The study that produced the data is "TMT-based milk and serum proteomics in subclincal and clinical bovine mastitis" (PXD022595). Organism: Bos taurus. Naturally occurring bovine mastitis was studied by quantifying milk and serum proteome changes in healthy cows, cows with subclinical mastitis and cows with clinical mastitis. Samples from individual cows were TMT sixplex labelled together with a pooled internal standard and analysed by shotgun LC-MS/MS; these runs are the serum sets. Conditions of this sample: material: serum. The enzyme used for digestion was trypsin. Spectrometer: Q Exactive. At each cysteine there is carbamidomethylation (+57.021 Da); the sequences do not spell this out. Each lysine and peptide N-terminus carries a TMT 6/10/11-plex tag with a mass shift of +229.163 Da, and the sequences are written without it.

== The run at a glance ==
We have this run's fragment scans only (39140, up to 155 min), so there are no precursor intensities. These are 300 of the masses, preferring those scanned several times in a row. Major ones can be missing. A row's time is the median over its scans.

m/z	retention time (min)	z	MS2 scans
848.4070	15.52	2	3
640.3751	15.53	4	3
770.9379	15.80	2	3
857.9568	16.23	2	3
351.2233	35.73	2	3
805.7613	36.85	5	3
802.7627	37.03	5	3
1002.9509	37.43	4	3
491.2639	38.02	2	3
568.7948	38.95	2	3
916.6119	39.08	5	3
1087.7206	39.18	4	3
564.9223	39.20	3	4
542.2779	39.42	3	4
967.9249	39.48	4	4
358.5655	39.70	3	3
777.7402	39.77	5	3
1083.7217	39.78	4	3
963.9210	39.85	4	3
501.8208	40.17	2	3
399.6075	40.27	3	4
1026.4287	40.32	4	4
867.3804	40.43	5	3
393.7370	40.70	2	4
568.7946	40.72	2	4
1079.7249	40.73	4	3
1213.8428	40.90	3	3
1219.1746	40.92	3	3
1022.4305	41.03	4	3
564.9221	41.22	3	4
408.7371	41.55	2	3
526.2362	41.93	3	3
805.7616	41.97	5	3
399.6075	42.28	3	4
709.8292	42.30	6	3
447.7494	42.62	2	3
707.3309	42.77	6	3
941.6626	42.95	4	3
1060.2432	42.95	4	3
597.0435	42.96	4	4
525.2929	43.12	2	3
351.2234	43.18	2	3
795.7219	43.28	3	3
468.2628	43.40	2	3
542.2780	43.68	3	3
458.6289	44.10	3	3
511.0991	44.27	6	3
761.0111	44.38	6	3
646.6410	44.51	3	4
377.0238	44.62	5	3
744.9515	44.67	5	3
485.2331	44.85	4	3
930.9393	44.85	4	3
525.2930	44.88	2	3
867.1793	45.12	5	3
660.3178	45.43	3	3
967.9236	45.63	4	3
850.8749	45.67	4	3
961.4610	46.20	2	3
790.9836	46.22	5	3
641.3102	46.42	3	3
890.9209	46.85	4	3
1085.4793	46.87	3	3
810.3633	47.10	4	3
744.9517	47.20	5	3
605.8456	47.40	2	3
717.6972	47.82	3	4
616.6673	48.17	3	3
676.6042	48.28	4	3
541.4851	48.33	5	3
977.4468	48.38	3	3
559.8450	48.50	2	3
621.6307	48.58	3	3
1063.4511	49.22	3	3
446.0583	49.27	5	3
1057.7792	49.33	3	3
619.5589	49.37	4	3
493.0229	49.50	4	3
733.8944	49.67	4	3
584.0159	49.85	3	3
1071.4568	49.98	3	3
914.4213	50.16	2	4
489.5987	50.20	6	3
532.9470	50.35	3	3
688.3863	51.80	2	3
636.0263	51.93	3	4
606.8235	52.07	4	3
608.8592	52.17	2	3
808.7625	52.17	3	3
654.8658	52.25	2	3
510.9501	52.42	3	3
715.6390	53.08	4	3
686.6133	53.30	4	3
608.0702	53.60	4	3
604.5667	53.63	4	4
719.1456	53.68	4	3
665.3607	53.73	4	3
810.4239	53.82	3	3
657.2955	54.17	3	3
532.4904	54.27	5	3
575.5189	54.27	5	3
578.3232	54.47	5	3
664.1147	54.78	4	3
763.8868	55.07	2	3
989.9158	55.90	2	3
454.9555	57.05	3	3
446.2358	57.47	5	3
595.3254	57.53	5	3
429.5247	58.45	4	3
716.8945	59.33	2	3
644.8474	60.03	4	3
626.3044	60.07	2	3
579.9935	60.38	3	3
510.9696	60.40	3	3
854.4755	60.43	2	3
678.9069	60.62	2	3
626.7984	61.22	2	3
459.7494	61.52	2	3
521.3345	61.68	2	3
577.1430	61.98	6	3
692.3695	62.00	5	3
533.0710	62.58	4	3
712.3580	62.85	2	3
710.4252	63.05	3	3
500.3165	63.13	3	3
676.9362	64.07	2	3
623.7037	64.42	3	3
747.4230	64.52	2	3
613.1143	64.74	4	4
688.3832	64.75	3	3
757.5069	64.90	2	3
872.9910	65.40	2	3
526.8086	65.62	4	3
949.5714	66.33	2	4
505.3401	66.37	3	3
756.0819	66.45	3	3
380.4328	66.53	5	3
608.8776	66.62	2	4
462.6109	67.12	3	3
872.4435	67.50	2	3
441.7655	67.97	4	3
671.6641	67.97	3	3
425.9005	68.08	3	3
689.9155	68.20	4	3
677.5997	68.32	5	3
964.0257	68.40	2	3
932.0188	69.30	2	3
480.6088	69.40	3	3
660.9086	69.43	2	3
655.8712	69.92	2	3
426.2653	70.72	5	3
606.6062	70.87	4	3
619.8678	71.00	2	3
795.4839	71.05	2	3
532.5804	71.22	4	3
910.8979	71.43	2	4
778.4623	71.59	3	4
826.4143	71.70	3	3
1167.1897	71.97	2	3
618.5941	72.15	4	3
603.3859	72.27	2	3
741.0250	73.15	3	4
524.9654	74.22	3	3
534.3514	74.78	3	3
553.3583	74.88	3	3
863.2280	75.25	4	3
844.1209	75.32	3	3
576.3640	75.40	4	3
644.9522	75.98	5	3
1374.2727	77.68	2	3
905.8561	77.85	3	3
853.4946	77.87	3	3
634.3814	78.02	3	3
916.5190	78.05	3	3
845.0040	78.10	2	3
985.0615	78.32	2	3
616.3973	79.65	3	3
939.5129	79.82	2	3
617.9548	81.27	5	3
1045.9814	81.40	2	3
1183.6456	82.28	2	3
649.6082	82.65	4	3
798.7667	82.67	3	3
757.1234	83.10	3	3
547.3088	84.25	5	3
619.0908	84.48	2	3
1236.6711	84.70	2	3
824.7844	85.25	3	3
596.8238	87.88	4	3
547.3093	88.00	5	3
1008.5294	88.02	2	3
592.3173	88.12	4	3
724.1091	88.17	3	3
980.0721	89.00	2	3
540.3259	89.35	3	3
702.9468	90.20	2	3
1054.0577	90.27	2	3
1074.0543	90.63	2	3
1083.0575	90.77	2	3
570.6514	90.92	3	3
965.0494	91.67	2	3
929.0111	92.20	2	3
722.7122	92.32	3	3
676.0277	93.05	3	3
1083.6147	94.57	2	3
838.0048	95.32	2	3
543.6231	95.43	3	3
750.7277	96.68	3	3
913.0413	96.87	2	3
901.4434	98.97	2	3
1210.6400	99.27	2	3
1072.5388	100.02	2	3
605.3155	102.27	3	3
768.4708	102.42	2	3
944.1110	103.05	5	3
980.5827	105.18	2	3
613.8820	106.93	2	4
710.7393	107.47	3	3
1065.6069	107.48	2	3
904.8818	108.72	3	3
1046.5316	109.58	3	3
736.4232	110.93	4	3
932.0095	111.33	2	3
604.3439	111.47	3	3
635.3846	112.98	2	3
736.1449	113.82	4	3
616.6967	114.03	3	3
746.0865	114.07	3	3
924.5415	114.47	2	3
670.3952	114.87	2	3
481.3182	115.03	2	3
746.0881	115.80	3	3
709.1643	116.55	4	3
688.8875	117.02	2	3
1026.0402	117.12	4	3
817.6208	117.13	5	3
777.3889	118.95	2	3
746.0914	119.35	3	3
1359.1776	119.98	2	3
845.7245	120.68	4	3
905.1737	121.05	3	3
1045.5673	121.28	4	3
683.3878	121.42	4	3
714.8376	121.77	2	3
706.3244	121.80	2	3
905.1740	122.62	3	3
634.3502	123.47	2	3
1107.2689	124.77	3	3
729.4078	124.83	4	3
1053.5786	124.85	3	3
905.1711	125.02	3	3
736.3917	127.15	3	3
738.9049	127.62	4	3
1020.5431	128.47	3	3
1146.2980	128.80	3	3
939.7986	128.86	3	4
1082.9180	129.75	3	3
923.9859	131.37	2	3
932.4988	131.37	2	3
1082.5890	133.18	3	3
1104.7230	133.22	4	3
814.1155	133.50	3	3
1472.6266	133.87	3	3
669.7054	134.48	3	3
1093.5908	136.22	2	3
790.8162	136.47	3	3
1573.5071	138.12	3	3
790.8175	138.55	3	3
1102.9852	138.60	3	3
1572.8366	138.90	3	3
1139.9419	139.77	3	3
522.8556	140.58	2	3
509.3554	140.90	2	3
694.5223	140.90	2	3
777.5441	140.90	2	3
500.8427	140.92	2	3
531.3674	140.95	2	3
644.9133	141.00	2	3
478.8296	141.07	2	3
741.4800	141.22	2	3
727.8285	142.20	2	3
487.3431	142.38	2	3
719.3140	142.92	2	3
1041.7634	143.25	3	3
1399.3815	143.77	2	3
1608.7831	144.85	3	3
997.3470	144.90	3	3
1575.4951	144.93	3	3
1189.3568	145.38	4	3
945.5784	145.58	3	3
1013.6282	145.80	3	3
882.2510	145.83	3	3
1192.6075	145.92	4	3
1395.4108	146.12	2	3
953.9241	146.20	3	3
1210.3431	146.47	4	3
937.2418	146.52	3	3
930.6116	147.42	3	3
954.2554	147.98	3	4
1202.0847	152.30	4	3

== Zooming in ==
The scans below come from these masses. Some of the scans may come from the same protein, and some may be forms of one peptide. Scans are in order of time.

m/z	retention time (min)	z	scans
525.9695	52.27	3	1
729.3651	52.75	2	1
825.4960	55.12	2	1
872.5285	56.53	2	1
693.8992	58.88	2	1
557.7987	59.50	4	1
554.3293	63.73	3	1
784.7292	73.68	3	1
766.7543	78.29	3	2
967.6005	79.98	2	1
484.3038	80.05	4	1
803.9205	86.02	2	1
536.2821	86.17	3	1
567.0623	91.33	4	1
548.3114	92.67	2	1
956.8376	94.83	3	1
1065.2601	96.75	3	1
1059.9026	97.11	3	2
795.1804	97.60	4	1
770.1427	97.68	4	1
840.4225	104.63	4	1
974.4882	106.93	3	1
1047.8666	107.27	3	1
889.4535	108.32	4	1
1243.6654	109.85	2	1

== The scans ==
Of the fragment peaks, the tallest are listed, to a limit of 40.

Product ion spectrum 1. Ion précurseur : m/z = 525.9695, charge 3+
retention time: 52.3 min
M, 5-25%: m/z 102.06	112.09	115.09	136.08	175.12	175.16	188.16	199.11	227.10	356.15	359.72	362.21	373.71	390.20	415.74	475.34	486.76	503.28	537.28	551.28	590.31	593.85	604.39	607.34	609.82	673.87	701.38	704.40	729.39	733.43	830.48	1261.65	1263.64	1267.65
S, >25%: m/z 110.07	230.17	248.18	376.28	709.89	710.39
Call: CLSRPEEVK
How sure: confident, 99%
From: C4b-binding protein alpha chain (C4BPA, Q28065)
Annotated peaks: 102.06 (E immonium), 112.09 (R-NH3 immonium), 230.17 (whole tag), 356.15 (int. PEE), 362.21 (a(1)), 373.71 (b(4)²⁺), 376.28 (y(1)), 390.20 (b(1)), 415.74 (y(5)²⁺), 475.34 (y(2)), 486.76 (b(6)²⁺), 503.28 (b(2)), 551.28 (b(7)²⁺), 590.31 (b(3)), 593.85 (y(8)²⁺), 604.39 (y(3)), 729.39 (b(4)-NH3), 733.43 (y(4)), 830.48 (y(5))

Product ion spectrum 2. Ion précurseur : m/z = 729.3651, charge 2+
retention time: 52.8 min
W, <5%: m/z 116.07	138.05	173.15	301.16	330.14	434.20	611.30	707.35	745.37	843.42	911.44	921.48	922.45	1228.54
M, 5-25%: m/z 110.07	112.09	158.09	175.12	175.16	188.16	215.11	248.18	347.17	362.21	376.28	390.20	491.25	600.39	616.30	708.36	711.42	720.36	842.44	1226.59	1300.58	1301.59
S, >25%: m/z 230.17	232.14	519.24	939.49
Call: CEPPPTISN[+0.9840]GR
How sure: confident, 99%
From: C4b-binding protein alpha chain (C4BPA, Q28065)
Annotated peaks: 112.09 (R-NH3 immonium), 158.09 (y(1)-NH3), 175.12 (y(1)), 215.11 (y(2)-NH3), 230.17 (whole tag), 232.14 (y(2)), 330.14 (y(3)-NH3), 347.17 (y(3)), 362.21 (a(1)), 390.20 (b(1)), 434.20 (y(4)), 491.25 (a(2)), 519.24 (b(2)), 611.30 (int. PPTISN[+0.9840]), 616.30 (b(3)), 720.36 (precursor-H2O²⁺), 842.44 (y(8)), 921.48 (y(9)-H2O), 939.49 (y(9)), 1226.59 (b(9))

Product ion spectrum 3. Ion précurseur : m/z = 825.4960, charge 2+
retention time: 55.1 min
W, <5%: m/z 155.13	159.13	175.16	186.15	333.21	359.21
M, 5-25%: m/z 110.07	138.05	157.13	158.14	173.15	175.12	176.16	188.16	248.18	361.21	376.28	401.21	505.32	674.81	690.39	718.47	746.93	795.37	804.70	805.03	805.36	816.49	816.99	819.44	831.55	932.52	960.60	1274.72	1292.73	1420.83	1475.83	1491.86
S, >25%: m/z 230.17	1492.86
Call: MKLEGQEK
How sure: confident, 99%
From: Inter-alpha-trypsin inhibitor heavy chain H1 (ITIH1, Q0VCM5)
Annotated peaks: 230.17 (whole tag), 333.21 (a(1)), 361.21 (b(1)), 376.28 (y(1)), 505.32 (y(2)), 718.47 (b(2)), 816.49 (precursor-H2O²⁺), 816.99 (precursor-NH3²⁺), 819.44 (y(5)), 831.55 (b(3)), 932.52 (y(6)), 960.60 (b(4)), 1274.72 (b(7))

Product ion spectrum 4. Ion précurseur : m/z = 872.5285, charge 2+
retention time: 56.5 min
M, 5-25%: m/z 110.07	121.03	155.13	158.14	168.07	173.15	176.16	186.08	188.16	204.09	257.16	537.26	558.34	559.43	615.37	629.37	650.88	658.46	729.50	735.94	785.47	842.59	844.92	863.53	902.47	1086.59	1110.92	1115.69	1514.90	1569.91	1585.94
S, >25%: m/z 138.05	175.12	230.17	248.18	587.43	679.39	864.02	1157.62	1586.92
Call: KAAISGENAGLVR
How sure: confident, 99%
From: Inter-alpha-trypsin inhibitor heavy chain H1 (ITIH1, Q0VCM5)
Annotated peaks: 175.12 (y(1)), 230.17 (whole tag), 257.16 (y(2)-NH3), 558.34 (b(7)²⁺), 559.43 (a(1)), 587.43 (b(1)), 615.37 (b(8)²⁺), 629.37 (y(6)), 650.88 (b(9)²⁺), 658.46 (b(2)), 679.39 (b(10)²⁺), 729.50 (b(3)), 735.94 (b(11)²⁺), 785.47 (b(12)²⁺), 842.59 (b(4)), 864.02 (precursor-NH3²⁺), 902.47 (y(9)), 1086.59 (y(11)), 1115.69 (b(7)), 1157.62 (y(12))

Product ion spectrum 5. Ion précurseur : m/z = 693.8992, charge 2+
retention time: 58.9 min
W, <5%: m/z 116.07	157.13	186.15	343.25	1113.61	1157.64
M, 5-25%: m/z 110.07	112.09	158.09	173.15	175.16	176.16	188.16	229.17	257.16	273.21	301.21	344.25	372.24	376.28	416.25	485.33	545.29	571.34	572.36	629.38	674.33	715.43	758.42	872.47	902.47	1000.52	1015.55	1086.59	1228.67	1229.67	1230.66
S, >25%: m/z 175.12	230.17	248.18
Relative to scan 4, this peptide measures about 357.26 Da lighter. Recurring here: that scan's y(1), y(9) and y(11). Moved by the same mass: that scan's b(2) to 301.21 (b(1) here), b(3) to 372.24 (b(2) here), b(4) to 485.33 (b(3) here), b(7) to 758.42 (b(6) here).
Call: AAISGENAGLVR
How sure: confident, 99%
From: Inter-alpha-trypsin inhibitor heavy chain H1 (ITIH1, Q0VCM5)
Annotated peaks: 112.09 (R-NH3 immonium), 158.09 (y(1)-NH3), 175.12 (y(1)), 230.17 (whole tag), 257.16 (y(2)-NH3), 273.21 (a(1)), 301.21 (b(1)), 344.25 (a(2)), 372.24 (b(2)), 485.33 (b(3)), 572.36 (b(4)), 629.38 (b(5)), 758.42 (b(6)), 872.47 (b(7)), 902.47 (y(9)), 1000.52 (b(9)), 1015.55 (y(10)), 1086.59 (y(11)), 1113.61 (b(10))

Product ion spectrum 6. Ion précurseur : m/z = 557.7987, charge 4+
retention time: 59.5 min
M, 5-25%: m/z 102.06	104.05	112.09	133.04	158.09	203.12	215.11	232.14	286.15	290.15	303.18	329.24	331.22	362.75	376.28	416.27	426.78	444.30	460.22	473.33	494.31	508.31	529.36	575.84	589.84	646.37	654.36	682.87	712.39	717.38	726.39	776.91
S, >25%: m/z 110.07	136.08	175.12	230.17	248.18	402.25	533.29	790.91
Call: HKQYYEGSEIMVAGR at M+2
How sure: confident, 99%
From: Inter-alpha-trypsin inhibitor heavy chain H1 (ITIH1, Q0VCM5)
Annotated peaks: 102.06 (E immonium), 104.05 (M immonium), 110.07 (H immonium), 112.09 (R-NH3 immonium), 136.08 (Y immonium), 158.09 (y(1)-NH3), 175.12 (y(1)), 215.11 (y(2)-NH3), 230.17 (whole tag), 232.14 (y(2)), 286.15 (y(3)-NH3), 303.18 (y(3)), 362.75 (b(2)²⁺), 402.25 (y(4)), 426.78 (b(3)²⁺), 508.31 (b(4)²⁺), 533.29 (y(5)), 589.84 (b(5)²⁺), 646.37 (y(6)), 654.36 (b(6)²⁺), 682.87 (b(7)²⁺), 717.38 (b(8)-H2O²⁺), 726.39 (b(8)²⁺), 790.91 (b(9)²⁺)

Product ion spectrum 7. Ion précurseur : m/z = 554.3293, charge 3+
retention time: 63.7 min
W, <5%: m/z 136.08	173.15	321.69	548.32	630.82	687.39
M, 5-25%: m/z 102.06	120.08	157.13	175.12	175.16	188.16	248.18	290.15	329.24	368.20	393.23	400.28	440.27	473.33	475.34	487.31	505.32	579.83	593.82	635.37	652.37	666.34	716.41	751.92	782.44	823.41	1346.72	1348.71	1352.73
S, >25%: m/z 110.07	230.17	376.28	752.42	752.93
Call: YKEFCVK
How sure: confident, 99%
From: C4b-binding protein alpha chain (C4BPA, Q28065)
Annotated peaks: 102.06 (E immonium), 120.08 (F immonium), 136.08 (Y immonium), 230.17 (whole tag), 376.28 (y(1)), 393.23 (b(1)), 440.27 (b(3)²⁺), 475.34 (y(2)), 548.32 (precursor-H2O³⁺), 593.82 (b(5)²⁺), 635.37 (y(3)), 782.44 (y(4))

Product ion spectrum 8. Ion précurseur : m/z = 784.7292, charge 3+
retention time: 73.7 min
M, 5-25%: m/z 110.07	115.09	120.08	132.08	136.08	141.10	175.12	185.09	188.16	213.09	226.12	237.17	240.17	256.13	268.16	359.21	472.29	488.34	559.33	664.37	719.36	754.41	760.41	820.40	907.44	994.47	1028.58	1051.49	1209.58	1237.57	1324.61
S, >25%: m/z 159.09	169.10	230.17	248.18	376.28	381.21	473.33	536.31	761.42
Call: ELSCTSSGWSPAVPQCK
How sure: confident, 99%
From: C4b-binding protein alpha chain (C4BPA, Q28065)
Annotated peaks: 141.10 (int. PA-CO), 159.09 (W immonium), 169.10 (int. PA), 185.09 (int. SP), 226.12 (int. PQ), 230.17 (whole tag), 256.13 (int. SPA), 268.16 (int. PAV), 359.21 (b(1)), 376.28 (y(1)), 381.21 (y(4)²⁺), 472.29 (b(2)), 536.31 (y(2)), 559.33 (b(3)), 664.37 (y(3)), 719.36 (b(4)), 761.42 (y(4)), 820.40 (b(5)), 907.44 (b(6)), 994.47 (b(7)), 1028.58 (y(7)), 1051.49 (b(8)), 1209.58 (a(9)), 1237.57 (b(9)), 1324.61 (b(10))

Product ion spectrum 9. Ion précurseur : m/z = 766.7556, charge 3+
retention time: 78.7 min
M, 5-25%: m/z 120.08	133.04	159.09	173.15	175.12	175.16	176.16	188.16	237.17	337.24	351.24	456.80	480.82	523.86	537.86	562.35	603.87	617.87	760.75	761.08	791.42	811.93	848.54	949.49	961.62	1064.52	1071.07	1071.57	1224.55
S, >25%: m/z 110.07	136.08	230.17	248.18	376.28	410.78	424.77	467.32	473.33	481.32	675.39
Call: KNFLICDGTDNWK
How sure: confident, 99%
From: C4b-binding protein alpha chain (C4BPA, Q28065)
Annotated peaks: 120.08 (F immonium), 133.04 (C(cam) immonium), 159.09 (W immonium), 230.17 (whole tag), 351.24 (b(2)²⁺), 376.28 (y(1)), 424.77 (b(3)²⁺), 481.32 (b(4)²⁺), 537.86 (b(5)²⁺), 562.35 (y(2)), 617.87 (b(6)²⁺), 675.39 (b(7)²⁺), 760.75 (precursor-H2O³⁺), 761.08 (precursor-NH3³⁺), 791.42 (y(4)), 811.93 (b(10)²⁺), 848.54 (b(3)), 949.49 (y(6)), 961.62 (b(4)), 1064.52 (y(7)), 1224.55 (y(8))

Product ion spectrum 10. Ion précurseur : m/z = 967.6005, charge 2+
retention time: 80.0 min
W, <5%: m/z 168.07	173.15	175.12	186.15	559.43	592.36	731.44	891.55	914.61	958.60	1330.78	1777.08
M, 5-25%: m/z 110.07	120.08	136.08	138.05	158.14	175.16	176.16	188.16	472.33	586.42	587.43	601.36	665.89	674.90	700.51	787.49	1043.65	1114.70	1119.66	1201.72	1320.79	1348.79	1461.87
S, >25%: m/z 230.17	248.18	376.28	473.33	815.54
Call: KLDVEASFLPK
How sure: confident, 99%
From: Inter-alpha-trypsin inhibitor heavy chain H1 (ITIH1, Q0VCM5)
Annotated peaks: 120.08 (F immonium), 230.17 (whole tag), 376.28 (y(1)), 473.33 (y(2)), 559.43 (a(1)), 586.42 (y(3)), 587.43 (b(1)), 592.36 (b(7)-H2O²⁺), 601.36 (b(7)²⁺), 665.89 (b(8)-H2O²⁺), 674.90 (b(8)²⁺), 700.51 (b(2)), 731.44 (b(9)²⁺), 815.54 (b(3)), 891.55 (y(6)), 914.61 (b(4)), 958.60 (precursor-H2O²⁺), 1043.65 (b(5)), 1114.70 (b(6)), 1119.66 (y(8)), 1201.72 (b(7)), 1320.79 (a(8)), 1330.78 (b(8)-H2O), 1348.79 (b(8)), 1461.87 (b(9))

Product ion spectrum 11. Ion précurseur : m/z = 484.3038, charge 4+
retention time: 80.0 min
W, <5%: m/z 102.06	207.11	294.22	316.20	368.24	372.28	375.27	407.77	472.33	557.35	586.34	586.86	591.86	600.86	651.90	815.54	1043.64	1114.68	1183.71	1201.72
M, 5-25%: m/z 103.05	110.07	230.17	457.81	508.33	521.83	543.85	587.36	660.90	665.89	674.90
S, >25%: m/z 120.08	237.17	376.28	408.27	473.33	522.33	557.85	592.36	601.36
The same neutral mass as scan 10, at another charge and at about the same time. Shared peaks include that scan's b(3), b(5), b(6), b(7), b(7)²⁺, b(8)²⁺, y(1) and y(2).
Call: KLDVEASFLPK
How sure: confident, 99%
From: Inter-alpha-trypsin inhibitor heavy chain H1 (ITIH1, Q0VCM5)
Annotated peaks: 102.06 (E immonium), 120.08 (F immonium), 230.17 (whole tag), 237.17 (y(2)²⁺), 294.22 (b(1)²⁺), 376.28 (y(1)), 408.27 (b(3)²⁺), 457.81 (b(4)²⁺), 473.33 (y(2)), 522.33 (b(5)²⁺), 557.85 (b(6)²⁺), 592.36 (b(7)-H2O²⁺), 601.36 (b(7)²⁺), 665.89 (b(8)-H2O²⁺), 674.90 (b(8)²⁺), 815.54 (b(3)), 1043.64 (b(5)), 1114.68 (b(6)), 1183.71 (b(7)-H2O), 1201.72 (b(7))

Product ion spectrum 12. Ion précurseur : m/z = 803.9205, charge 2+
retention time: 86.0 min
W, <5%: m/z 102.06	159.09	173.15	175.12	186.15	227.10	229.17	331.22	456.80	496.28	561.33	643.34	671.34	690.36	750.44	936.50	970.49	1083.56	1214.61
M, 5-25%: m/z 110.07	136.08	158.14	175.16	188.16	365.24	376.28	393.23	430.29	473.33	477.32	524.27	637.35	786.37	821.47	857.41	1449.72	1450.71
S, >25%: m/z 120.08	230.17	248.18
Call: YMFDALCTK
How sure: confident, 99%
From: C4b-binding protein alpha chain (C4BPA, Q28065)
Annotated peaks: 120.08 (F immonium), 136.08 (Y immonium), 230.17 (whole tag), 365.24 (a(1)), 376.28 (y(1)), 393.23 (b(1)), 477.32 (y(2)), 496.28 (a(2)), 524.27 (b(2)), 637.35 (y(3)), 643.34 (a(3)), 671.34 (b(3)), 750.44 (y(4)), 786.37 (b(4)), 821.47 (y(5)), 857.41 (b(5)), 936.50 (y(6)), 970.49 (b(6)), 1083.56 (y(7)), 1214.61 (y(8))

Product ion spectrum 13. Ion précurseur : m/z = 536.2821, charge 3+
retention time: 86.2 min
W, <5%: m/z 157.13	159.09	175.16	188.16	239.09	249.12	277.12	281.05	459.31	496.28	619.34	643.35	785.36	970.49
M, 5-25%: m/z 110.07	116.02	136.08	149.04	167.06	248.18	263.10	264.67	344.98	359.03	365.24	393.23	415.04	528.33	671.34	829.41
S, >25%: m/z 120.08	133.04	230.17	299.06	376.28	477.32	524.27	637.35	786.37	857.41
The same neutral mass as scan 12, in a different charge state and at about the same time. Recurring here: that scan's b(2), b(3), b(4), b(5), b(6), y(1), y(2) and y(3).
Call: YMFDALCTK
How sure: confident, 99%
From: C4b-binding protein alpha chain (C4BPA, Q28065)
Annotated peaks: 120.08 (F immonium), 133.04 (C(cam) immonium), 136.08 (Y immonium), 230.17 (whole tag), 263.10 (int. FD), 365.24 (a(1)), 376.28 (y(1)), 393.23 (b(1)), 459.31 (y(2)-H2O), 477.32 (y(2)), 496.28 (a(2)), 524.27 (b(2)), 619.34 (y(3)-H2O), 637.35 (y(3)), 643.35 (a(3)), 671.34 (b(3)), 786.37 (b(4)), 829.41 (a(5)), 857.41 (b(5)), 970.49 (b(6))

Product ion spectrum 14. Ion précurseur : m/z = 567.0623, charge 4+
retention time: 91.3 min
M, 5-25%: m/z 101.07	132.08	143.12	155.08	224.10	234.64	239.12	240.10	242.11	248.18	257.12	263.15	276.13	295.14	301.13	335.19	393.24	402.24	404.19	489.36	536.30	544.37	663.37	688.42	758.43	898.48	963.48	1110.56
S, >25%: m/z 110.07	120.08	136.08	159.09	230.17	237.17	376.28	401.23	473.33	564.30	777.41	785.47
Call: THGLLGQFFHPFDYK
How sure: fairly confident, 90%
From: Inter-alpha-trypsin inhibitor heavy chain H1 (ITIH1, Q0VCM5)
Annotated peaks: 101.07 (Q immonium), 110.07 (H immonium), 120.08 (F immonium), 136.08 (Y immonium), 230.17 (whole tag), 234.64 (b(2)²⁺), 263.15 (b(3)²⁺), 376.28 (y(1)), 898.48 (y(5))

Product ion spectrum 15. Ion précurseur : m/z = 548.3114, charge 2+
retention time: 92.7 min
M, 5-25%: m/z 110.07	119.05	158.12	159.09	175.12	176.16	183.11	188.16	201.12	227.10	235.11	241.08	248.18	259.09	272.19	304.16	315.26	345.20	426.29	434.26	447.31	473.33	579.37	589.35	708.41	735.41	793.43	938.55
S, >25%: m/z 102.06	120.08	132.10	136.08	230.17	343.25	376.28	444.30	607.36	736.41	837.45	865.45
Call: LTYEEVL
How sure: confident, 99%
From: Inter-alpha-trypsin inhibitor heavy chain H1 (ITIH1, Q0VCM5)
Annotated peaks: 102.06 (E immonium), 132.10 (y(1)), 136.08 (Y immonium), 230.17 (whole tag), 241.08 (int. EE-H2O), 259.09 (int. EE), 315.26 (a(1)), 343.25 (b(1)), 426.29 (b(2)-H2O), 444.30 (b(2)), 579.37 (a(3)), 589.35 (b(3)-H2O), 607.36 (b(3)), 708.41 (a(4)), 736.41 (b(4)), 837.45 (a(5)), 865.45 (b(5))

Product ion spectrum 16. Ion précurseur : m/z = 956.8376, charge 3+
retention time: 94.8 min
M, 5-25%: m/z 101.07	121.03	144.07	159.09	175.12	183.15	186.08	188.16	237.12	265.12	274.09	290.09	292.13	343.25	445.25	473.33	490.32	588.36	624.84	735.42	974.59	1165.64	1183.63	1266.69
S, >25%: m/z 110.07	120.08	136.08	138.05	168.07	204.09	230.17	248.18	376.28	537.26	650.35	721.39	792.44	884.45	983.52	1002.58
Call: ITSGFGPIYTYQQSIVYACNK
How sure: confident, 99%
From: C4b-binding protein alpha chain (C4BPA, Q28065)
Annotated peaks: 101.07 (Q immonium), 120.08 (F immonium), 136.08 (Y immonium), 230.17 (whole tag), 237.12 (int. YT-CO), 265.12 (int. YT), 292.13 (int. YQ), 343.25 (b(1)), 376.28 (y(1)), 490.32 (y(2)), 588.36 (b(4)), 650.35 (y(3)), 721.39 (y(4)), 735.42 (b(5)), 792.44 (b(6)), 884.45 (y(5)), 974.59 (a(8)), 983.52 (y(6)), 1002.58 (b(8)), 1165.64 (b(9)), 1183.63 (y(8)), 1266.69 (b(10))

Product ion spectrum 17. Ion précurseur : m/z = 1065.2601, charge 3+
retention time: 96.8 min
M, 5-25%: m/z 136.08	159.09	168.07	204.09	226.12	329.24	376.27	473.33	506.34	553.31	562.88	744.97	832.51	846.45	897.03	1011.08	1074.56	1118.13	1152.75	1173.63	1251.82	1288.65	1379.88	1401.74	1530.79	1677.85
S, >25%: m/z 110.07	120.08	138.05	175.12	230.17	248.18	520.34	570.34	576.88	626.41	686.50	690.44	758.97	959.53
Call: VKPQQLVQHFEIDVDIFEPQGIR
How sure: confident, 99%
From: Inter-alpha-trypsin inhibitor heavy chain H1 (ITIH1, Q0VCM5)
Annotated peaks: 110.07 (H immonium), 120.08 (F immonium), 175.12 (y(1)), 226.12 (int. PQ), 230.17 (whole tag), 329.24 (b(1)), 520.34 (b(5)²⁺), 553.31 (y(5)-NH3), 570.34 (y(5)), 576.88 (b(6)²⁺), 626.41 (b(7)²⁺), 686.50 (b(2)), 690.44 (b(8)²⁺), 758.97 (b(9)²⁺), 832.51 (b(10)²⁺), 846.45 (y(7)), 897.03 (b(11)²⁺), 959.53 (y(8)), 1011.08 (b(13)²⁺), 1074.56 (y(9)), 1118.13 (b(15)²⁺), 1152.75 (b(6)), 1173.63 (y(10)), 1251.82 (b(7)), 1288.65 (y(11)), 1379.88 (b(8)), 1401.74 (y(12)), 1530.79 (y(13)), 1677.85 (y(14))

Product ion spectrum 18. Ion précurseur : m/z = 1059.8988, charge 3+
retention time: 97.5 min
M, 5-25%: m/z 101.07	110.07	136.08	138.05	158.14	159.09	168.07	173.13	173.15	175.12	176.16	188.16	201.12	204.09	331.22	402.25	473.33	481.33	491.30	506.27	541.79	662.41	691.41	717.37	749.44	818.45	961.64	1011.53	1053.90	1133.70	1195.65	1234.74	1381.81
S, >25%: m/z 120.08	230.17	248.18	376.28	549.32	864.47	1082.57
Call: TAFISDFAITADENAFTGDIKDK
How sure: confident, 99%
From: Inter-alpha-trypsin inhibitor heavy chain H1 (ITIH1, Q0VCM5)
Annotated peaks: 120.08 (F immonium), 173.13 (int. IS-CO), 201.12 (int. IS), 230.17 (whole tag), 331.22 (b(1)), 376.28 (y(1)), 402.25 (b(2)), 481.33 (y(4)²⁺), 491.30 (y(2)), 549.32 (b(3)), 662.41 (b(4)), 691.41 (y(8)²⁺), 749.44 (b(5)), 864.47 (b(6)), 961.64 (y(4)), 1011.53 (b(7)), 1053.90 (precursor-H2O³⁺), 1082.57 (b(8)), 1133.70 (y(6)), 1195.65 (b(9)), 1234.74 (y(7)), 1381.81 (y(8))

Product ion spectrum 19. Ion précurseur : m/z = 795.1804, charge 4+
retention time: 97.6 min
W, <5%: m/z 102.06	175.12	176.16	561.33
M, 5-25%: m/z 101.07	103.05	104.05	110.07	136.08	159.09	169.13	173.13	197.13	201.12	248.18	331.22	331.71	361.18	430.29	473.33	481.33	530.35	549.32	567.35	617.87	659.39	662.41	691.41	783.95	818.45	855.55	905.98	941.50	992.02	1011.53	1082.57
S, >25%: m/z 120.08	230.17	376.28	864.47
The same neutral mass as scan 18, at another charge and at about the same time. Recurring here: scan 18's b(3), b(4), b(6), b(7), b(8), y(1), y(4)²⁺ and y(8)²⁺.
Call: TAFISDFAITADENAFTGDIKDK
How sure: confident, 99%
From: Inter-alpha-trypsin inhibitor heavy chain H1 (ITIH1, Q0VCM5)
Annotated peaks: 102.06 (E immonium), 120.08 (F immonium), 173.13 (int. IS-CO), 201.12 (int. IS), 230.17 (whole tag), 331.22 (b(1)), 376.28 (y(1)), 481.33 (y(4)²⁺), 549.32 (b(3)), 567.35 (y(6)²⁺), 617.87 (y(7)²⁺), 662.41 (b(4)), 691.41 (y(8)²⁺), 783.95 (y(10)²⁺), 864.47 (b(6)), 905.98 (y(12)²⁺), 941.50 (y(13)²⁺), 992.02 (y(14)²⁺), 1011.53 (b(7)), 1082.57 (b(8))

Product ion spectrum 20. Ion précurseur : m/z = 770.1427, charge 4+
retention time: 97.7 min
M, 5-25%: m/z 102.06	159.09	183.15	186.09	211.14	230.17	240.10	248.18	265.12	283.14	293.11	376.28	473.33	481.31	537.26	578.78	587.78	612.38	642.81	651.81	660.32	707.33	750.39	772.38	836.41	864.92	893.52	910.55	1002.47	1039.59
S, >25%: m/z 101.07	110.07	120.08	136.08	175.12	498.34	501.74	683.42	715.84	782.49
Call: IYEDHDATQQLQGFYEQVANPLLR
How sure: confident, 99%
From: Inter-alpha-trypsin inhibitor heavy chain H1 (ITIH1, Q0VCM5)
Annotated peaks: 101.07 (Q immonium), 102.06 (E immonium), 110.07 (H immonium), 120.08 (F immonium), 136.08 (Y immonium), 175.12 (y(1)), 183.15 (int. PL-CO), 186.09 (int. QG), 211.14 (int. PL), 230.17 (whole tag), 265.12 (int. YE-CO), 283.14 (int. ANP), 293.11 (int. YE), 481.31 (y(4)-NH3), 498.34 (y(4)), 501.74 (b(6)²⁺), 537.26 (b(7)²⁺), 578.78 (b(8)-H2O²⁺), 587.78 (b(8)²⁺), 612.38 (y(5)), 642.81 (b(9)-H2O²⁺), 651.81 (b(9)²⁺), 683.42 (y(6)), 707.33 (b(10)-NH3²⁺), 715.84 (b(10)²⁺), 750.39 (b(4)), 772.38 (b(11)²⁺), 782.49 (y(7)), 836.41 (b(12)²⁺), 864.92 (b(13)²⁺), 893.52 (y(8)-NH3), 910.55 (y(8)), 1002.47 (b(6)), 1039.59 (y(9))

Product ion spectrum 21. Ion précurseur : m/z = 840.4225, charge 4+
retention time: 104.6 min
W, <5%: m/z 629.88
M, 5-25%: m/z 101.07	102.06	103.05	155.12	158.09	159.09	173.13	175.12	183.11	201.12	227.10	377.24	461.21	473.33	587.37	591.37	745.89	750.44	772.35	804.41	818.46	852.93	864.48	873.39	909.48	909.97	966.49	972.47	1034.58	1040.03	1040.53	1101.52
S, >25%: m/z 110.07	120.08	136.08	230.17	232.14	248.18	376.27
Call: FPLYNLGFGHDVDLNFLEVM[+15.9949]SLENN[+0.9840]GR at M+2
How sure: fairly confident, 85%
From: Inter-alpha-trypsin inhibitor heavy chain H1 (ITIH1, Q0VCM5)
Annotated peaks: 102.06 (E immonium), 110.07 (H immonium), 120.08 (F immonium), 136.08 (Y immonium), 158.09 (y(1)-NH3), 173.13 (int. SL-CO), 175.12 (y(1)), 183.11 (int. SL-H2O), 201.12 (int. SL), 230.17 (whole tag), 232.14 (y(2)), 377.24 (b(1)), 461.21 (y(4)), 587.37 (b(3)), 745.89 (b(11)²⁺), 750.44 (b(4)), 772.35 (y(7)-H2O), 852.93 (b(13)²⁺), 864.48 (b(5)), 909.48 (b(14)²⁺), 909.97 (b(14)²⁺+i), 966.49 (b(15)²⁺), 972.47 (y(9)-CH4SO), 1034.58 (b(7)), 1040.03 (b(16)²⁺), 1040.53 (b(16)²⁺+i), 1101.52 (y(10)-CH4SO)

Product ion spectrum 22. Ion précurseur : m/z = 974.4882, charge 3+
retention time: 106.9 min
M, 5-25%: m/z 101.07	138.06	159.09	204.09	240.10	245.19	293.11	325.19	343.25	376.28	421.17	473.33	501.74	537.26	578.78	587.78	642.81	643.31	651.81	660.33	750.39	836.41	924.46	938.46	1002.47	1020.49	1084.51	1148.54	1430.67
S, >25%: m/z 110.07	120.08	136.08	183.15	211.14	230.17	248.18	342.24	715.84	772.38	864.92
Relative to scan 20, the neutral mass is about 156.10 Da lighter. The peaks in common include that scan's b(6)²⁺, b(7)²⁺, b(8)²⁺, b(9)²⁺, b(10)²⁺, b(11)²⁺, b(12)²⁺ and b(13)²⁺. Shifted by that mass: scan 20's y(4) to 342.24 (y(3) here).
Call: IYEDHDATQQLQGFYEQVANPLL
How sure: confident, 99%
From: Inter-alpha-trypsin inhibitor heavy chain H1 (ITIH1, Q0VCM5)
Annotated peaks: 101.07 (Q immonium), 110.07 (H immonium), 120.08 (F immonium), 136.08 (Y immonium), 183.15 (int. PL-CO), 211.14 (int. PL), 230.17 (whole tag), 245.19 (y(2)), 293.11 (int. YE), 325.19 (int. NPL), 342.24 (y(3)), 343.25 (b(1)), 421.17 (int. YEQ), 501.74 (b(6)²⁺), 537.26 (b(7)²⁺), 578.78 (b(8)-H2O²⁺), 587.78 (b(8)²⁺), 642.81 (b(9)-H2O²⁺), 643.31 (b(9)-H2O²⁺+i), 651.81 (b(9)²⁺), 715.84 (b(10)²⁺), 750.39 (b(4)), 772.38 (b(11)²⁺), 836.41 (b(12)²⁺), 864.92 (b(13)²⁺), 938.46 (b(14)²⁺), 1002.47 (b(6)), 1084.51 (b(16)²⁺), 1148.54 (b(17)²⁺), 1430.67 (b(10))

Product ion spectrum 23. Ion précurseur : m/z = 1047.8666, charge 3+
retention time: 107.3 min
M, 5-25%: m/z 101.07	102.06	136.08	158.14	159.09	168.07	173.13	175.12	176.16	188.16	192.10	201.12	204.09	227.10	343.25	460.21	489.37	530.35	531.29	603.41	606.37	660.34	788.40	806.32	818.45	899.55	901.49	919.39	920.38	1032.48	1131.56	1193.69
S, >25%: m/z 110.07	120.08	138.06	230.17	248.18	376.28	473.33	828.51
Call: DDACDLLVANNYFAHFFAPQNLK
How sure: fairly confident, 90%
From: Inter-alpha-trypsin inhibitor heavy chain H1 (ITIH1, Q0VCM5)
Annotated peaks: 101.07 (Q immonium), 110.07 (H immonium), 120.08 (F immonium), 136.08 (Y immonium), 230.17 (whole tag), 376.28 (y(1)), 489.37 (y(2)), 603.41 (y(3)), 806.32 (b(5)), 828.51 (y(5)), 899.55 (y(6)), 919.39 (b(6)), 1032.48 (b(7)), 1131.56 (b(8)), 1193.69 (y(8))

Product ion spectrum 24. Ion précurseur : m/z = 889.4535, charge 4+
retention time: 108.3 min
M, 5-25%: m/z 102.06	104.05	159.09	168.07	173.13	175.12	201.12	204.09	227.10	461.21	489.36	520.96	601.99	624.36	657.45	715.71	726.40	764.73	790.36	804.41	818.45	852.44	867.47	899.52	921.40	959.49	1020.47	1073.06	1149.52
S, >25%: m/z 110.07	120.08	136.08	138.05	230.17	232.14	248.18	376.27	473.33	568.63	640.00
Call: GRFPLYNLGFGHDVDLNFLEVMSLENN[+0.9840]GR at M+1
How sure: leaning, 65%
From: Inter-alpha-trypsin inhibitor heavy chain H1 (ITIH1, Q0VCM5), if the peptide is right
Annotated peaks: 102.06 (E immonium), 104.05 (M immonium), 110.07 (H immonium), 120.08 (F immonium), 136.08 (Y immonium), 173.13 (int. SL-CO), 175.12 (y(1)), 201.12 (int. SL), 230.17 (whole tag), 232.14 (y(2)), 461.21 (y(4)), 568.63 (b(13)³⁺), 624.36 (b(9)²⁺), 640.00 (b(15)³⁺), 715.71 (b(17)³⁺), 726.40 (b(11)²⁺), 764.73 (b(18)³⁺), 790.36 (y(7)), 852.44 (b(13)²⁺), 921.40 (y(8)), 959.49 (b(15)²⁺), 1020.47 (y(9)), 1073.06 (b(17)²⁺), 1149.52 (y(10))

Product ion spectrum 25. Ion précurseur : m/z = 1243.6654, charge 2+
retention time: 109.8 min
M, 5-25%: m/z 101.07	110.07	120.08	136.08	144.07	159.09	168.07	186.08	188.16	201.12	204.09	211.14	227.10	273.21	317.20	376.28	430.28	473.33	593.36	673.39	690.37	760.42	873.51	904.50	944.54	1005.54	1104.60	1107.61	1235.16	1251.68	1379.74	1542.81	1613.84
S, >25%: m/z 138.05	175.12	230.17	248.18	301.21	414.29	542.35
Call: ALQMSLAYQFVTPLTSMTVR
How sure: confident, 99%
From: Inter-alpha-trypsin inhibitor heavy chain H1 (ITIH1, Q0VCM5)
Annotated peaks: 101.07 (Q immonium), 120.08 (F immonium), 136.08 (Y immonium), 175.12 (y(1)), 201.12 (int. SL), 211.14 (int. PL), 230.17 (whole tag), 273.21 (a(1)), 301.21 (b(1)), 414.29 (b(2)), 542.35 (b(3)), 673.39 (b(4)), 690.37 (y(12)²⁺), 760.42 (b(5)), 873.51 (b(6)), 904.50 (y(8)), 944.54 (b(7)), 1005.54 (y(9)), 1104.60 (y(10)), 1107.61 (b(8)), 1235.16 (precursor-NH3²⁺), 1251.68 (y(11)), 1379.74 (y(12)), 1542.81 (y(13)), 1613.84 (y(14))

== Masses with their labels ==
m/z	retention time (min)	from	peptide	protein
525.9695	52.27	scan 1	CLSRPEEVK	C4BPA
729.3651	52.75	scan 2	CEPPPTISN[+0.9840]GR	C4BPA
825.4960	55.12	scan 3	MKLEGQEK	ITIH1
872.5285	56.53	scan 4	KAAISGENAGLVR	ITIH1
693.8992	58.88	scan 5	AAISGENAGLVR	ITIH1
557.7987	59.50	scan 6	HKQYYEGSEIMVAGR at M+2	ITIH1
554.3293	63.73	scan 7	YKEFCVK	C4BPA
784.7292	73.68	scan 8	ELSCTSSGWSPAVPQCK	C4BPA
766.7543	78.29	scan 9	KNFLICDGTDNWK	C4BPA
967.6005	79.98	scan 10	KLDVEASFLPK	ITIH1
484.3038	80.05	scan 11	KLDVEASFLPK	ITIH1
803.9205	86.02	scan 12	YMFDALCTK	C4BPA
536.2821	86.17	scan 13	YMFDALCTK	C4BPA
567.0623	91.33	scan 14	THGLLGQFFHPFDYK	ITIH1
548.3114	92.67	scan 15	LTYEEVL	ITIH1
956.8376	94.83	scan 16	ITSGFGPIYTYQQSIVYACNK	C4BPA
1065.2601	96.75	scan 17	VKPQQLVQHFEIDVDIFEPQGIR	ITIH1
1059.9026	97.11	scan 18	TAFISDFAITADENAFTGDIKDK	ITIH1
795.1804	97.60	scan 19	TAFISDFAITADENAFTGDIKDK	ITIH1
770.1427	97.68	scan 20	IYEDHDATQQLQGFYEQVANPLLR	ITIH1
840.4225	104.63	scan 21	FPLYNLGFGHDVDLNFLEVM[+15.9949]SLENN[+0.9840]GR at M+2	ITIH1
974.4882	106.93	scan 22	IYEDHDATQQLQGFYEQVANPLL	ITIH1
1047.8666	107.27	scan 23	DDACDLLVANNYFAHFFAPQNLK	ITIH1
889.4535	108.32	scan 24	GRFPLYNLGFGHDVDLNFLEVMSLENN[+0.9840]GR at M+1 (uncertain)	ITIH1, if the peptide is right
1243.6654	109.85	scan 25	ALQMSLAYQFVTPLTSMTVR	ITIH1

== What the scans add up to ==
- Scans 1, 2, 7, 8, 9, 12, 13 and 16: 7 peptides of C4b-binding protein alpha chain (C4BPA, Q28065). These scans cover residues 90-109, 174-184, 249-269, 406-414, 468-484 and 561-569 of its 610 residues.
- Scans 3, 4, 5, 6, 10, 11, 14, 15, 17, 18, 19, 20, 21, 22, 23 and 25: 14 peptides of Inter-alpha-trypsin inhibitor heavy chain H1 (ITIH1, Q0VCM5). These scans cover residues 89-111, 120-132, 157-163, 176-209, 260-282, 423-449, 453-476, 495-509, 574-581, 588-607 and 822-836 of its 906 residues. Scan 24 may belong here too.